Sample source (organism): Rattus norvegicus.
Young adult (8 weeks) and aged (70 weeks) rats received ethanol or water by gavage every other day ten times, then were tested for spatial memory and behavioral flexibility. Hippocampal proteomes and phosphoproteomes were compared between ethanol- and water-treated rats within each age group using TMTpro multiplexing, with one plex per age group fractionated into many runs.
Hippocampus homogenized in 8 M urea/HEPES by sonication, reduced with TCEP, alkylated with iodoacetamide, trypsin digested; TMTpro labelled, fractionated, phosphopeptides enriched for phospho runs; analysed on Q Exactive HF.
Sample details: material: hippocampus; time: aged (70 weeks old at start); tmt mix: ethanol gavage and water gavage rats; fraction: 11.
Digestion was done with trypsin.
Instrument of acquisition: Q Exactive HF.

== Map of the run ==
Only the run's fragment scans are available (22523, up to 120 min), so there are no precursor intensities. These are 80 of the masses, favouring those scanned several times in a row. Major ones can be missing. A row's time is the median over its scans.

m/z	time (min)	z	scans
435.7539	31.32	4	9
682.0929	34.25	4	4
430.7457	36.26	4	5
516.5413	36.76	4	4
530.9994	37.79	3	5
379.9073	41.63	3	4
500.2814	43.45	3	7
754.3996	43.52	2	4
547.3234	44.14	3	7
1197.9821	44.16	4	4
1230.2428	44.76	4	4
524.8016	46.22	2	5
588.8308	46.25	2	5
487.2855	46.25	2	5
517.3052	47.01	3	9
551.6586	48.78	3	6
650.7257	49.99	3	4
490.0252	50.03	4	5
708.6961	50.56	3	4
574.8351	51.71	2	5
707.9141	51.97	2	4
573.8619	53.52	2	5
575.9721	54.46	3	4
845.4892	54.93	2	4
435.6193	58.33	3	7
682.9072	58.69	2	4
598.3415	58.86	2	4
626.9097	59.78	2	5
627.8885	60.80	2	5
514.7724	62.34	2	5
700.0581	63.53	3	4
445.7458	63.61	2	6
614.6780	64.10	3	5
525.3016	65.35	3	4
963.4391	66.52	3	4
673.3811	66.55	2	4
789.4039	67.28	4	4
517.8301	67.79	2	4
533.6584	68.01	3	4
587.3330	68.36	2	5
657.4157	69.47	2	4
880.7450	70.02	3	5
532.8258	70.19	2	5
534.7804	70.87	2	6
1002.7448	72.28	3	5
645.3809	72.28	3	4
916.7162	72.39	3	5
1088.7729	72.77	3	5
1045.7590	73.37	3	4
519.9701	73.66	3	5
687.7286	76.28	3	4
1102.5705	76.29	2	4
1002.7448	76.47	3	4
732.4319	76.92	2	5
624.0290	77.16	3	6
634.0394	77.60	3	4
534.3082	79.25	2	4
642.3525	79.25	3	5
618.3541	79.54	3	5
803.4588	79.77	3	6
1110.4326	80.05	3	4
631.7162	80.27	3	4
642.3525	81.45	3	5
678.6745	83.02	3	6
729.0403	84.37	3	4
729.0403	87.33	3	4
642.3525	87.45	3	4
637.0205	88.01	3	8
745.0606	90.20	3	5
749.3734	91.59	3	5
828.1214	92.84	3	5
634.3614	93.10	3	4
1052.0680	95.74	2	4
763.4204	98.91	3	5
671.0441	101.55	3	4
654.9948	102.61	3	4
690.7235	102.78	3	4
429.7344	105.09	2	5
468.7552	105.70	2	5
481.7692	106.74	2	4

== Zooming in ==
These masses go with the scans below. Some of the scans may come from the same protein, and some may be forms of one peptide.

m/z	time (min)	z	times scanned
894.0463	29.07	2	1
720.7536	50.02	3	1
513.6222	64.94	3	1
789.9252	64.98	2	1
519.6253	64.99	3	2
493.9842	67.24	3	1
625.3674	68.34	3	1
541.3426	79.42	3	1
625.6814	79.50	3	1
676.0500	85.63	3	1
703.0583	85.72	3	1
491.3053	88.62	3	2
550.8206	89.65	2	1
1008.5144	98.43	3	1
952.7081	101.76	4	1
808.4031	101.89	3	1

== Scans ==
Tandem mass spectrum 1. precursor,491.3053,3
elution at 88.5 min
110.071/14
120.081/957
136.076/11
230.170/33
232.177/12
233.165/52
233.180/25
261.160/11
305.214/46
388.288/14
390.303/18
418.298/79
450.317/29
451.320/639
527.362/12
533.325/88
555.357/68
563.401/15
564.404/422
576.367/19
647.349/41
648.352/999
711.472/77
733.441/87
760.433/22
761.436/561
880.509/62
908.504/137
Identified fragments:
  451.320 y1 +K(+304.21)
  564.404 y2 +L
  711.472 y3 +F
  418.298 b1 +(+304.21)-L
  533.325 b2 +D
  648.352 b3 +D
  761.436 b4 +L
  908.504 b5 +F
  390.303 a1
  733.441 a4
  880.509 a5
  233.165 int(LF-CO)
  261.160 int(LF)
  120.081 immonium F
  305.214 intact tag
Peptide candidates:
1. (+304.21)-LDDLFLK(+304.21) [99%]

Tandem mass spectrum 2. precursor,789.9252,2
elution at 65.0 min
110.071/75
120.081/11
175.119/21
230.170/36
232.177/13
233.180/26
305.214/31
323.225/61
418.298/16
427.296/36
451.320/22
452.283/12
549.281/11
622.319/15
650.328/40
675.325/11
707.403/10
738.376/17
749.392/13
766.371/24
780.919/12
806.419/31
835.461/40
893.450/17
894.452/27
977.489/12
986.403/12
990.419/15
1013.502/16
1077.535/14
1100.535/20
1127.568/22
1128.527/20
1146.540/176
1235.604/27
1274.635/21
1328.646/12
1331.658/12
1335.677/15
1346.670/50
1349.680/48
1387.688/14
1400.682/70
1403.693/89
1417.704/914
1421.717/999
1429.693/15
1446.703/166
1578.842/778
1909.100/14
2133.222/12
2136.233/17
Identified fragments: -
Peptide candidates: no peptide assigned

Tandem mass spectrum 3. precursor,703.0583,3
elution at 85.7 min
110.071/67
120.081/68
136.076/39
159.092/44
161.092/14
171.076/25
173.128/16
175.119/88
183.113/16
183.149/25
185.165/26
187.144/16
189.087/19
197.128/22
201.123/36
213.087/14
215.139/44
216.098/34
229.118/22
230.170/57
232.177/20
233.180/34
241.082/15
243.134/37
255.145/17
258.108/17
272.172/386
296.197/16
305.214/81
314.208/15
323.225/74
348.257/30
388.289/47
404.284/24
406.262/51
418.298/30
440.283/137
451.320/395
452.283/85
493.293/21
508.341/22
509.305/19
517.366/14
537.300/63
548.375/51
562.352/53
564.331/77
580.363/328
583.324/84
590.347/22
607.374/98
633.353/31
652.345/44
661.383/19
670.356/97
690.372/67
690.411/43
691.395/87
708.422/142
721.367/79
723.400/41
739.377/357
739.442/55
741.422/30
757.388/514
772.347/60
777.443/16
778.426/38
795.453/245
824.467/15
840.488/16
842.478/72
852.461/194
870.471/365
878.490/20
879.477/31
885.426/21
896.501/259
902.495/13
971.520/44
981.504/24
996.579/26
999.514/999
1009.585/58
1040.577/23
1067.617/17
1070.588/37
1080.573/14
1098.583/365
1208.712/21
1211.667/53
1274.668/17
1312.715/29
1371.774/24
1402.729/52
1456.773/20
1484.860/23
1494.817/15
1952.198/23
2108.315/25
Identified fragments:
  451.320 y1 +K(+304.21)
  580.363 y2 +E
  708.422 y3 +Q
  795.453 y4 +S
  896.501 y5 +T
  1009.585 y6 +I
  452.283 b1 +(+304.21)-F
  583.324 b2 +M
  670.356 b3 +S
  757.388 b4 +S
  870.471 b5 +I
  999.514 b6 +E
  1098.583 b7 +V
  1211.667 b8 +I
  1312.715 b9 +T
  562.352 y2-H2O
  690.411 y3-H2O
  691.395 y3-NH3
  777.443 y4-H2O
  778.426 y4-NH3
  878.490 y5-H2O
  879.477 y5-NH3
  652.345 b3-H2O
  739.377 b4-H2O
  852.461 b5-H2O
  981.504 b6-H2O
  1080.573 b7-H2O
  842.478 a5
  971.520 a6
  1070.588 a7
  161.092 int(TS-CO)
  171.076 int(TS-H2O)
  173.128 int(SI-CO)
  183.113 int(SI-H2O)
  187.144 int(IT-CO)
  189.087 int(TS)
  197.128 int(IT-H2O)
  201.123 int(SI)
  215.139 int(IT)
  216.098 int(SQ)
  229.118 int(EV)
  243.134 int(IE)
  258.108 int(QE)
  296.197 int(VIT-H2O)
  314.208 int(VIT)
  120.081 immonium F
  305.214 intact tag
Peptide candidates:
1. (+304.21)-FMSSIEVITSQEK(+304.21) [99%]

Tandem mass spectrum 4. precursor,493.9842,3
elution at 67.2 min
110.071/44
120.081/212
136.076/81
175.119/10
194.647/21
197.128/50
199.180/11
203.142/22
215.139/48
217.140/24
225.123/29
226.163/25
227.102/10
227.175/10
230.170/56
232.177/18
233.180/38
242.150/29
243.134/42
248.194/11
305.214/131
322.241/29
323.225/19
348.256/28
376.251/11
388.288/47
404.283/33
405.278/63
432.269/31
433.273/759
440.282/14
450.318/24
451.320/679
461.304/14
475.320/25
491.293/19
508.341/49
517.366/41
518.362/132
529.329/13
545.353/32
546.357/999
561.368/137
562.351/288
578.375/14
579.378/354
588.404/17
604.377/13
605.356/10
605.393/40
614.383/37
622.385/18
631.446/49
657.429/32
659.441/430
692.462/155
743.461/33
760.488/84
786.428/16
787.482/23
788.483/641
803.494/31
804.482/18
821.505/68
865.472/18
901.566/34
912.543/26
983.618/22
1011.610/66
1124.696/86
Identified fragments:
  451.320 y1 +K(+304.21)
  226.163 y1²⁺
  579.378 y2 +Q
  692.462 y3 +L
  821.505 y4 +E
  433.273 b1 +(+304.21)-Q
  546.357 b2 +L
  659.441 b3 +L
  788.483 b4 +E
  901.566 b5 +L
  561.368 y2-H2O
  562.351 y2-NH3
  803.494 y4-H2O
  804.482 y4-NH3
  529.329 b2-NH3
  1011.610 b6-H2O
  405.278 a1
  518.362 a2
  631.446 a3
  760.488 a4
  199.180 int(LL-CO)
  215.139 int(LE-CO)
  225.123 int(LE-H2O)
  227.175 int(LL)
  242.150 int(LQ)
  243.134 int(LE)
  305.214 intact tag
Peptide candidates:
1. (+304.21)-QLLELQK(+304.21) [50%]
2. (+304.21)-QLLEIQK(+304.21) [50%]
Mass alone cannot separate the I and L versions.

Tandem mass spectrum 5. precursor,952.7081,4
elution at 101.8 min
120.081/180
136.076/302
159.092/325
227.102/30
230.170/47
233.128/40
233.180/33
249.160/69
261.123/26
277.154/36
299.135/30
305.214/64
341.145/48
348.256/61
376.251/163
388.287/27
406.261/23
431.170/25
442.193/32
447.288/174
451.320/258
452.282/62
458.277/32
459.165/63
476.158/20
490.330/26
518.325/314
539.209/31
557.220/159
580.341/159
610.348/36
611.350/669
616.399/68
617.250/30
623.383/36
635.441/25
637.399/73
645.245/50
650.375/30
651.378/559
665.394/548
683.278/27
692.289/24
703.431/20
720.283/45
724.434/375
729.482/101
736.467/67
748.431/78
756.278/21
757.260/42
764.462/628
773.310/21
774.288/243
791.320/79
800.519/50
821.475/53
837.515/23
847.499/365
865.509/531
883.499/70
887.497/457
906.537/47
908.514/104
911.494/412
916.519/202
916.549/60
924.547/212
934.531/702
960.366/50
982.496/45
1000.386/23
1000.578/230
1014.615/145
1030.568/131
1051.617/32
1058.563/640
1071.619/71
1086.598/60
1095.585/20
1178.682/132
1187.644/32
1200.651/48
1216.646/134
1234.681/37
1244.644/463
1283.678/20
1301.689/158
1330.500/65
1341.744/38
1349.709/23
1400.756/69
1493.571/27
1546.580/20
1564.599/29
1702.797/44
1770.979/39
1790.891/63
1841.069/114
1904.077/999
Identified fragments:
  451.320 y1 +K(+304.21)
  611.350 y2 +C(+57.02)
  724.434 y3 +L
  887.497 y4 +Y
  1000.578 y5 +I
  1071.619 y6 +A
  1234.681 y7 +Y
  1349.709 y8 +D
  1790.891 y12
  452.282 b1 +(+304.21)-F
  580.341 b2 +Q
  651.378 b3 +A
  748.431 b4 +P
  911.494 b5 +Y
  1058.563 b6 +F
  1244.644 b7 +W
  1702.797 b11
  623.383 a3
  883.499 a5
  1030.568 a6
  1216.646 a7
  299.135 int(PSN)
  341.145 int(PEN)
  442.193 int(PENT)
  459.165 int(PSNC(+57.02))
  476.158 int(C(+57.02)WE)
  557.220 int(PENTD)
  645.245 int(PSNC(+57.02)W)
  720.283 int(PENTDY)
  774.288 int(PSNC(+57.02)WE)
  120.081 immonium F
  136.076 immonium Y
  159.092 immonium W
  305.214 intact tag
Peptide candidates:
1. (+304.21)-FQAPYFWPSNC(+57.02)WEPENTDYAIYLC(+57.02)K(+304.21) [99%]
Probably co-isolated: (+304.21)-TPLIADVYYIVGGTSPQEGVVITR/3 at m/z 951.53, with b3 616.399, b4 729.482, b5 800.519, b7 1014.615

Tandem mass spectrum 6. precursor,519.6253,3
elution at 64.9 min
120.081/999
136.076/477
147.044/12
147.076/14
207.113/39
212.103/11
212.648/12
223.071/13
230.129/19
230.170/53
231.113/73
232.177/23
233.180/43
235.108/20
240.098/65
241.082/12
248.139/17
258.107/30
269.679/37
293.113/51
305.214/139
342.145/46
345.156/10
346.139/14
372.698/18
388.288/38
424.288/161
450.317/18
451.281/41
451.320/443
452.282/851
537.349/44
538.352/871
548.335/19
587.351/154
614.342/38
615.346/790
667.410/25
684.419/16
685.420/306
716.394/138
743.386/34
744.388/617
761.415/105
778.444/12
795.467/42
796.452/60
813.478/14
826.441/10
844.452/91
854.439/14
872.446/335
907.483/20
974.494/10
Identified fragments:
  451.320 y1 +K(+304.21)
  538.352 y2 +S
  269.679 y2²⁺
  685.420 y3 +F
  813.478 y4 +Q
  452.282 b1 +(+304.21)-F
  615.346 b2 +Y
  744.388 b3 +E
  872.446 b4 +Q
  667.410 y3-H2O
  795.467 y4-H2O
  796.452 y4-NH3
  854.439 b4-H2O
  424.288 a1
  587.351 a2
  716.394 a3
  844.452 a4
  207.113 int(FS-CO)
  235.108 int(FS)
  240.098 int(EQ-H2O)
  258.107 int(EQ)
  293.113 int(YE)
  120.081 immonium F
  136.076 immonium Y
  305.214 intact tag
Peptide candidates:
1. (+304.21)-FYEQFSK(+304.21) [99%]

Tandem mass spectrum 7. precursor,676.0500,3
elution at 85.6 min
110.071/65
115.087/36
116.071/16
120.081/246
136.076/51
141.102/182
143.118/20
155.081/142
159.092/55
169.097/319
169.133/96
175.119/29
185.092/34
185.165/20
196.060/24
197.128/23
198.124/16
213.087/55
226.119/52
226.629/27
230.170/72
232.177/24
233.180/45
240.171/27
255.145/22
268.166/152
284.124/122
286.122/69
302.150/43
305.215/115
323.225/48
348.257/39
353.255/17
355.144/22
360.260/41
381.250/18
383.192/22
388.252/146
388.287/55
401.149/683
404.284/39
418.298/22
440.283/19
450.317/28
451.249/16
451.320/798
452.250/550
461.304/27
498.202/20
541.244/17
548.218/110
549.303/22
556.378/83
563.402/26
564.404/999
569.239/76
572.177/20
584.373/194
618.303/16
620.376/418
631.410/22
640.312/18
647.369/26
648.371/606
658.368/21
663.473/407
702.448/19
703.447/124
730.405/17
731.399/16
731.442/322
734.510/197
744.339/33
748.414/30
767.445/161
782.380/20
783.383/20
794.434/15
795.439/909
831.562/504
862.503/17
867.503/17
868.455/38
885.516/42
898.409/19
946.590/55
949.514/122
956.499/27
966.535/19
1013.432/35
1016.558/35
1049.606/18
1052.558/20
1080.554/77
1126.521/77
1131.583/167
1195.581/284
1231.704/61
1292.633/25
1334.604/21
Identified fragments:
  451.320 y1 +K(+304.21)
  564.404 y2 +L
  663.473 y3 +V
  734.510 y4 +A
  831.562 y5 +P
  946.590 y6 +D
  1231.704 y9 +PGM
  452.250 b1 +(+304.21)-M(+15.99)
  549.303 b2 +P
  648.371 b3 +V
  795.439 b4 +F
  949.514 b6 +PG
  1080.554 b7 +M
  1195.581 b8 +D
  1292.633 b9 +P
  584.373 b3-CH4SO
  731.442 b4-CH4SO
  885.516 b6-CH4SO
  1016.558 b7-CH4SO
  1131.583 b8-CH4SO
  620.376 a3
  767.445 a4
  1052.558 a7
  141.102 int(PA-CO)
  155.081 int(PG)
  169.097 int(PA)
  169.133 int(PV-CO)
  185.092 int(DP-CO)
  197.128 int(PV)
  213.087 int(DP)
  268.166 int(PAV)
  284.124 int(DPA)
  286.122 int(PGM)
  302.150 int(FPG)
  381.250 int(PAVL)
  383.192 int(DPAV)
  401.149 int(PGMD)
  498.202 int(PGMDP)
  569.239 int(PGMDPA)
  120.081 immonium F
  305.215 intact tag
Peptide candidates:
1. (+304.21)-M(+15.99)PVFPGMDPAVLK(+304.21) [99%]

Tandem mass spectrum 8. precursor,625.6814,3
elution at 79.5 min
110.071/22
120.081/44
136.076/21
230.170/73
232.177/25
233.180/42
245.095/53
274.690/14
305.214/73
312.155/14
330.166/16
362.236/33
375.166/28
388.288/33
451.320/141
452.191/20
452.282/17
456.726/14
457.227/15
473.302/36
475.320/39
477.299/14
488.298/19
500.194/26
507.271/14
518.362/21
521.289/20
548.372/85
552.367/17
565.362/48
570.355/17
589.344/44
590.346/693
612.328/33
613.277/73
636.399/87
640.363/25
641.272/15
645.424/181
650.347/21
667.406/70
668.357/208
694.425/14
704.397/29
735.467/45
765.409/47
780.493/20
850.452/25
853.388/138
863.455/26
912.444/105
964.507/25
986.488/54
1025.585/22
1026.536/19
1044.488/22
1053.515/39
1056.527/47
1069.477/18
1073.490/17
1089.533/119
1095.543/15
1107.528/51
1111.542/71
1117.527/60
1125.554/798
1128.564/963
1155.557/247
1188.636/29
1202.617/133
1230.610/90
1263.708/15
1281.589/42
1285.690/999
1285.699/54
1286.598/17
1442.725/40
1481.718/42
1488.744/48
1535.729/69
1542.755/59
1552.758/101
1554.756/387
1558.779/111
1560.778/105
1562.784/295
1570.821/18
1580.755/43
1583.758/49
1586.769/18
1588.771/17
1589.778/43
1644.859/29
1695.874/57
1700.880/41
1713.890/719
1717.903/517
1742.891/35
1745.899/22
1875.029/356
Identified fragments: -
Peptide candidates: unknown

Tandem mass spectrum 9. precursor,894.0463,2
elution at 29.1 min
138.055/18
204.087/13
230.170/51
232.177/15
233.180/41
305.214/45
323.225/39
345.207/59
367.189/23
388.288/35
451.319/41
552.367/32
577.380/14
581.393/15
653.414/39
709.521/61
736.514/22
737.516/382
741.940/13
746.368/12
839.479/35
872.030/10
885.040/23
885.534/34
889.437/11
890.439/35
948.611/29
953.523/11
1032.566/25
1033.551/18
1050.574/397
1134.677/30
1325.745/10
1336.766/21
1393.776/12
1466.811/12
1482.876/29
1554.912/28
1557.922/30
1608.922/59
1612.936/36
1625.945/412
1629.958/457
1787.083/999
Identified fragments:
  451.319 y1 +K(+304.21)
  552.367 y2 +T
  653.414 y3 +T
  839.479 y5 +GE
  953.523 y6 +N
  1050.574 y7 +P
  737.516 b1 +(+304.21)-K(+304.21)
  948.611 b3 +PN
  1134.677 b5 +GE
  1336.766 b7 +TT
  1032.566 y7-H2O
  1033.551 y7-NH3
  709.521 a1
  885.040 precursor-H2O²⁺
  885.534 precursor-NH3²⁺
  1787.083 precursor
  305.214 intact tag
Peptide candidates:
1. (+304.21)-K(+304.21)PNGETTK(+304.21) [99%]

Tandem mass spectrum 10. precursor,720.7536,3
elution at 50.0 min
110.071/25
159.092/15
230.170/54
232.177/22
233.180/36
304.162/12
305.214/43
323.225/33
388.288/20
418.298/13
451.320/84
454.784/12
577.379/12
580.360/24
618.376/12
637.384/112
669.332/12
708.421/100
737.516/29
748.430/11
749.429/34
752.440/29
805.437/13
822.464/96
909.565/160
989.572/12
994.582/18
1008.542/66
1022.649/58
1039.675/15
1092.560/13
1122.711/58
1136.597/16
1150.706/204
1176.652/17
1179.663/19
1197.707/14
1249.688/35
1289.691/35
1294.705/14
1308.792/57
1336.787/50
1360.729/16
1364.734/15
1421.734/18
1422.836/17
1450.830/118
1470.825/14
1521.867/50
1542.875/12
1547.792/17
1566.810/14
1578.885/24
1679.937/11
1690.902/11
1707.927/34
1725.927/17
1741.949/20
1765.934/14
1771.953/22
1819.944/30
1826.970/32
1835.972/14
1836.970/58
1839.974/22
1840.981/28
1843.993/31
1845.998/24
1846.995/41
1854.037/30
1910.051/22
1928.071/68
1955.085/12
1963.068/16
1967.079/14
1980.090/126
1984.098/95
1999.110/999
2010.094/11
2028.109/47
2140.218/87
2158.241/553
Identified fragments:
  451.320 y1 +K(+304.21)
  1542.875 y11
  418.298 b1 +(+304.21)-I
  618.376 b3 +AE
  1725.927 y13-NH3
  110.071 immonium H
  305.214 intact tag
Peptide candidates:
1. (+304.21)-IAEMGRPILGEHTK(+304.21) [90%]

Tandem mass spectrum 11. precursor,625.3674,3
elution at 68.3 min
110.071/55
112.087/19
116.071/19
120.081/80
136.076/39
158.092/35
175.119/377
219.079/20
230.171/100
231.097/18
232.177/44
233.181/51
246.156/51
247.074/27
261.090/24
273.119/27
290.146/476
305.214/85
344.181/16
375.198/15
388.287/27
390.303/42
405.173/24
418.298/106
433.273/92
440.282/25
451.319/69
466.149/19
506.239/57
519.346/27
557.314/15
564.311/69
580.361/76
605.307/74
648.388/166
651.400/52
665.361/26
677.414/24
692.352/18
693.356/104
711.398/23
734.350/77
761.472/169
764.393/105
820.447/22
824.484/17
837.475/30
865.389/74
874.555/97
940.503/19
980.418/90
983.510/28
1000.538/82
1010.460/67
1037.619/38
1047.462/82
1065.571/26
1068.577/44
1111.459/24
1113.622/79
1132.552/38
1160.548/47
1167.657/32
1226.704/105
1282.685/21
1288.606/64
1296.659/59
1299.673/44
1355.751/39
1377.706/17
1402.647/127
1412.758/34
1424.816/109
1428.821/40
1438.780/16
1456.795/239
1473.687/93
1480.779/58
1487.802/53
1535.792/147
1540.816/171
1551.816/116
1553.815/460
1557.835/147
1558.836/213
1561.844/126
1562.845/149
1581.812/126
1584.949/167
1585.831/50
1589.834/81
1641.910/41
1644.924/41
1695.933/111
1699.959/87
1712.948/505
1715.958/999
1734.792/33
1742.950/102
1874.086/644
Identified fragments:
  175.119 y1 +R
  290.146 y2 +D
  405.173 y3 +D
  837.475 y4 +K(+304.21)
  1000.538 y5 +Y
  1113.622 y6 +L
  557.314 y6²⁺
  1226.704 y7 +L
  1355.751 y8 +E
  1456.795 y9 +T
  418.298 b1 +(+304.21)-I
  519.346 b2 +T
  648.388 b3 +E
  761.472 b4 +L
  874.555 b5 +L
  1037.619 b6 +Y
  1584.949 b8 +K(+304.21)D
  158.092 y1-NH3
  273.119 y2-NH3
  820.447 y4-NH3
  983.510 y5-NH3
  1438.780 y9-H2O
  390.303 a1
  1874.086 precursor
  344.181 int(TEL)
  711.398 int(YK(+304.21)D)
  824.484 int(LYK(+304.21)D)
  112.087 immonium R-NH3
  136.076 immonium Y
  305.214 intact tag
Peptide candidates:
1. (+304.21)-ITELLYK(+304.21)DDR [99%]

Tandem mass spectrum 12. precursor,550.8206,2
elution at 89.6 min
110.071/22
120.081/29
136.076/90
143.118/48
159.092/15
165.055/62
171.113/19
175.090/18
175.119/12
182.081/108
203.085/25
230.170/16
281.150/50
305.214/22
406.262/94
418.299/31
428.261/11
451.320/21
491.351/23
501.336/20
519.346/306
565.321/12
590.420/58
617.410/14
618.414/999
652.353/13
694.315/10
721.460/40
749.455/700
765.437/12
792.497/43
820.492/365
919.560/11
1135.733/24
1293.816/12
Identified fragments: -
Peptide candidates: unassigned

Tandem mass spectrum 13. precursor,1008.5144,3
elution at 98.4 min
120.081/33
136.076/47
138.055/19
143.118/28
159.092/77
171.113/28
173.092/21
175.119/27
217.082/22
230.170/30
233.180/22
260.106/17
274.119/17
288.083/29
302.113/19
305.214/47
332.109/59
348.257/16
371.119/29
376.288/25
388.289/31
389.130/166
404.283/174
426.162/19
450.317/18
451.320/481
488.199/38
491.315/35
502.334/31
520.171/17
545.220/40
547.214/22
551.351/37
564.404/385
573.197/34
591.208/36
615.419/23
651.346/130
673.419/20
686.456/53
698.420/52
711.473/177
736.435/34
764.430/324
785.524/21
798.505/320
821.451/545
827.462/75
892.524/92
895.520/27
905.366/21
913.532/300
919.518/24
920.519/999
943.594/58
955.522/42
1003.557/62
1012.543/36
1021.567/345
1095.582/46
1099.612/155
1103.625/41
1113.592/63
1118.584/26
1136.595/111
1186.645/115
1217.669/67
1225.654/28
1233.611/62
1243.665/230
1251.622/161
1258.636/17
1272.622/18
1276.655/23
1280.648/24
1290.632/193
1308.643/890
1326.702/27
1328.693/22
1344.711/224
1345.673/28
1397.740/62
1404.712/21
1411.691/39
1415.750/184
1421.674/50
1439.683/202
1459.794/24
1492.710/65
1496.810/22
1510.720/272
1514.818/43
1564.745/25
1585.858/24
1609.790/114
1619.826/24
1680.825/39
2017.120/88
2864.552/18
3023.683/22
Identified fragments:
  175.119 y1 +R
  502.334 y4 +TII
  615.419 y5 +L
  686.456 y6 +A
  785.524 y7 +V
  943.594 y9 +GT
  1103.625 y10 +C(+57.02)
  1217.669 y11 +N
  1459.794 y13 +LE
  1619.826 y14 +C(+57.02)
  404.283 b1 +(+304.21)-V
  551.351 b2 +F
  698.420 b3 +F
  827.462 b4 +E
  955.522 b5 +Q
  1012.543 b6 +G
  1113.592 b7 +T
  1276.655 b8 +Y
  1404.712 b9 +Q
  1564.745 b10 +C(+57.02)
  1328.693 y12-H2O
  1095.582 b7-H2O
  1258.636 b8-H2O
  376.288 a1
  120.081 immonium F
  136.076 immonium Y
  305.214 intact tag
Peptide candidates:
1. (+304.21)-VFFEQGTYQC(+57.02)LENC(+57.02)GTVALTIIR [90%]

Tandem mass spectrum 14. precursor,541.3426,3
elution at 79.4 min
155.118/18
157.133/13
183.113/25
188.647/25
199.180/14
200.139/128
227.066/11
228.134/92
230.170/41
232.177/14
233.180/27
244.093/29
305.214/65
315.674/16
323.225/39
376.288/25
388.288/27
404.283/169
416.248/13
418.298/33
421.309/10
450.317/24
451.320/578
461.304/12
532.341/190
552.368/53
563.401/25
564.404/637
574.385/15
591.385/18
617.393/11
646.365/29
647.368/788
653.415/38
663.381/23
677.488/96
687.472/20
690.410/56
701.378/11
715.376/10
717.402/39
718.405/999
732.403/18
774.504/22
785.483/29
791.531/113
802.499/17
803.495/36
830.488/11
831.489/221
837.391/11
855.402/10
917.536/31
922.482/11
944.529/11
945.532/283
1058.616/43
Identified fragments:
  451.320 y1 +K(+304.21)
  564.404 y2 +L
  677.488 y3 +I
  791.531 y4 +N
  404.283 b1 +(+304.21)-V
  532.341 b2 +Q
  647.368 b3 +D
  718.405 b4 +A
  831.489 b5 +I
  945.532 b6 +N
  1058.616 b7 +I
  774.504 y4-NH3
  701.378 b4-NH3
  376.288 a1
  690.410 a4
  803.495 a5
  917.536 a6
  200.139 int(IN-CO)
  228.134 int(IN)
  244.093 int(QD)
  305.214 intact tag
Peptide candidates:
1. (+304.21)-VQDAINILK(+304.21) [99%]

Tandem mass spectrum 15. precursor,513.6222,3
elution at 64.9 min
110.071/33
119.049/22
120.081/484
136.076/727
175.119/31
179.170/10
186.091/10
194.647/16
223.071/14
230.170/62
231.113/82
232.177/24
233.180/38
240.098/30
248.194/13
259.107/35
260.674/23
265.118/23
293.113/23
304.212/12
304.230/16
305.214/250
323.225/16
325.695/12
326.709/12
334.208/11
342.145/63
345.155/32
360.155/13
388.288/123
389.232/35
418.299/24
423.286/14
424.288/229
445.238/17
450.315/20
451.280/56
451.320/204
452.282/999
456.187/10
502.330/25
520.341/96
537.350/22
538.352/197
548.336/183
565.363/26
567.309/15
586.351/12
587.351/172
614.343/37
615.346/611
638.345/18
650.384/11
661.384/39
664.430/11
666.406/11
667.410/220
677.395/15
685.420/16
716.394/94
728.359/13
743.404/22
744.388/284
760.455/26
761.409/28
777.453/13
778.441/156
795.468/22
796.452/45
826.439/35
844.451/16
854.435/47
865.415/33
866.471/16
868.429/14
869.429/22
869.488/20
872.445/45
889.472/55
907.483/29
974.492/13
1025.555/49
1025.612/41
Compared with scan 6, the neutral mass is about 18.01 Da lighter. Shared peaks include scan 6's b1, b2, b3, b4 and y1. Moved by the same mass, divided by the ion's charge: that scan's y2 to 520.341, y2²⁺ to 260.674, y3 to 667.410, y4 to 795.468.
Identified fragments:
  451.320 y1 +K(+304.21)
  520.341 y2 +S(-18.01)
  260.674 y2²⁺
  667.410 y3 +F
  334.208 y3²⁺
  795.468 y4 +Q
  452.282 b1 +(+304.21)-F
  615.346 b2 +Y
  744.388 b3 +E
  872.445 b4 +Q
  502.330 y2-H2O
  650.384 y3-NH3
  325.695 y3-NH3²⁺
  777.453 y4-H2O
  778.441 y4-NH3
  389.232 y4-H2O²⁺
  907.483 y5-NH3
  854.435 b4-H2O
  424.288 a1
  587.351 a2
  716.394 a3
  844.451 a4
  265.118 int(YE-CO)
  293.113 int(YE)
  345.155 int(QFS(-18.01))
  120.081 immonium F
  136.076 immonium Y
  305.214 intact tag
Peptide candidates:
1. (+304.21)-FYEQFS(-18.01)K(+304.21) [90%]

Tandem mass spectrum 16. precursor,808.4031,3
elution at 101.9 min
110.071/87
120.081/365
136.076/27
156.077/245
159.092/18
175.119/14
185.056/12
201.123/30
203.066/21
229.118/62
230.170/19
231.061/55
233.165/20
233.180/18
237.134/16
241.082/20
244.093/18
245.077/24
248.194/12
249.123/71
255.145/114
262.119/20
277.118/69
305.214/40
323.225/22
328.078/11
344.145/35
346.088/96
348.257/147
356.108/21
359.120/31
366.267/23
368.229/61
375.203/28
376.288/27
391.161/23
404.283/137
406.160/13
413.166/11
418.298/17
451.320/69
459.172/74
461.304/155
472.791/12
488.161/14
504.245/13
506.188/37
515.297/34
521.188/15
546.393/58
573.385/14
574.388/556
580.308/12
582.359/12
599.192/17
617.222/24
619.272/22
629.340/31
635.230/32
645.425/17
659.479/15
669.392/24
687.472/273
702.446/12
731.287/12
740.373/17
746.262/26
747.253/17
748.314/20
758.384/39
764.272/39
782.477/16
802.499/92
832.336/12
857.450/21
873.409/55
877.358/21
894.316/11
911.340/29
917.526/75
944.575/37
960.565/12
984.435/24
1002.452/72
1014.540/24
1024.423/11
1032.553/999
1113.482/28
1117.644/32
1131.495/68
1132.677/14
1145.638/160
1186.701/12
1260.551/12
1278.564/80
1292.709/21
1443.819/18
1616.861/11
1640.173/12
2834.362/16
Identified fragments:
  156.077 y1 +H
  255.145 y2 +V
  368.229 y3 +L
  515.297 y4 +F
  629.340 y5 +N
  758.384 y6 +E
  873.409 y7 +D
  1002.452 y8 +E
  1131.495 y9 +E
  1278.564 y10 +F
  404.283 b1 +(+304.21)-V
  461.304 b2 +G
  574.388 b3 +I
  687.472 b4 +I
  802.499 b5 +D
  917.526 b6 +D
  1032.553 b7 +D
  1145.638 b8 +I
  1292.709 b9 +F
  237.134 y2-H2O
  740.373 y6-H2O
  984.435 y8-H2O
  1113.482 y9-H2O
  1260.551 y10-H2O
  1014.540 b7-H2O
  376.288 a1
  546.393 a3
  659.479 a4
  1117.644 a8
  201.123 int(ID-CO)
  203.066 int(DD-CO)
  229.118 int(ID)
  231.061 int(DD)
  244.093 int(EN)
  245.077 int(ED)
  249.123 int(FE-CO)
  262.119 int(NF)
  277.118 int(FE)
  344.145 int(IDD)
  346.088 int(DDD)
  359.120 int(DEN)
  375.203 int(NFL)
  391.161 int(ENF)
  406.160 int(FEE)
  459.172 int(IDDD)
  488.161 int(EDEN)
  504.245 int(ENFL)
  506.188 int(DENF)
  521.188 int(FEED)
  110.071 immonium H
  120.081 immonium F
  305.214 intact tag
Peptide candidates:
1. (+304.21)-VGIIDDDIFEEDENFLVH [99%]

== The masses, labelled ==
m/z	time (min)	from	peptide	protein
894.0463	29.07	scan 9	(+304.21)-K(+304.21)PNGETTK(+304.21)	Slc8a1
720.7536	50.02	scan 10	(+304.21)-IAEMGRPILGEHTK(+304.21)	Slc8a1
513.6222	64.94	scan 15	(+304.21)-FYEQFS(-18.01)K(+304.21)	Hsp90aa1
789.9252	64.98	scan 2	unknown	-
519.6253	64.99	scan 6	(+304.21)-FYEQFSK(+304.21)	Hsp90aa1
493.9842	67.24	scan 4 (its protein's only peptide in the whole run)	(+304.21)-QLLELQK(+304.21) (I or L uncertain)	Snupn (rests on one peptide)
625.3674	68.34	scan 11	(+304.21)-ITELLYK(+304.21)DDR	Lrpprc
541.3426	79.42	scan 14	(+304.21)-VQDAINILK(+304.21)	Lrpprc
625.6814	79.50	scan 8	unknown	-
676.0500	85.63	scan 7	(+304.21)-M(+15.99)PVFPGMDPAVLK(+304.21)	KIAA1671 homolog (A0A8I6AS67)
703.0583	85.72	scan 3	(+304.21)-FMSSIEVITSQEK(+304.21)	Slc8a1
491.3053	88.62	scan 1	(+304.21)-LDDLFLK(+304.21)	Lrpprc
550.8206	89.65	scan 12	unknown	-
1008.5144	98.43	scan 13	(+304.21)-VFFEQGTYQC(+57.02)LENC(+57.02)GTVALTIIR	Slc8a1
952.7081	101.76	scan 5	(+304.21)-FQAPYFWPSNC(+57.02)WEPENTDYAIYLC(+57.02)K(+304.21)	RCG20857 (A6JDP6)
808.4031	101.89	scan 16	(+304.21)-VGIIDDDIFEEDENFLVH	Slc8a1

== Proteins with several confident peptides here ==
- Scans 1, 11 and 14: 3 peptides of Leucine-rich PPR motif-containing protein, mitochondrial (Lrpprc, Q5SGE0). These scans cover residues 559-568, 763-771 and 1349-1355 of its 1392 residues.
- Scans 3, 9, 10, 13 and 16: 5 peptides of Sodium/calcium exchanger 1 (Slc8a1, Q01728). These scans cover residues 96-108, 114-121, 406-428, 474-491 and 696-709 of its 971 residues.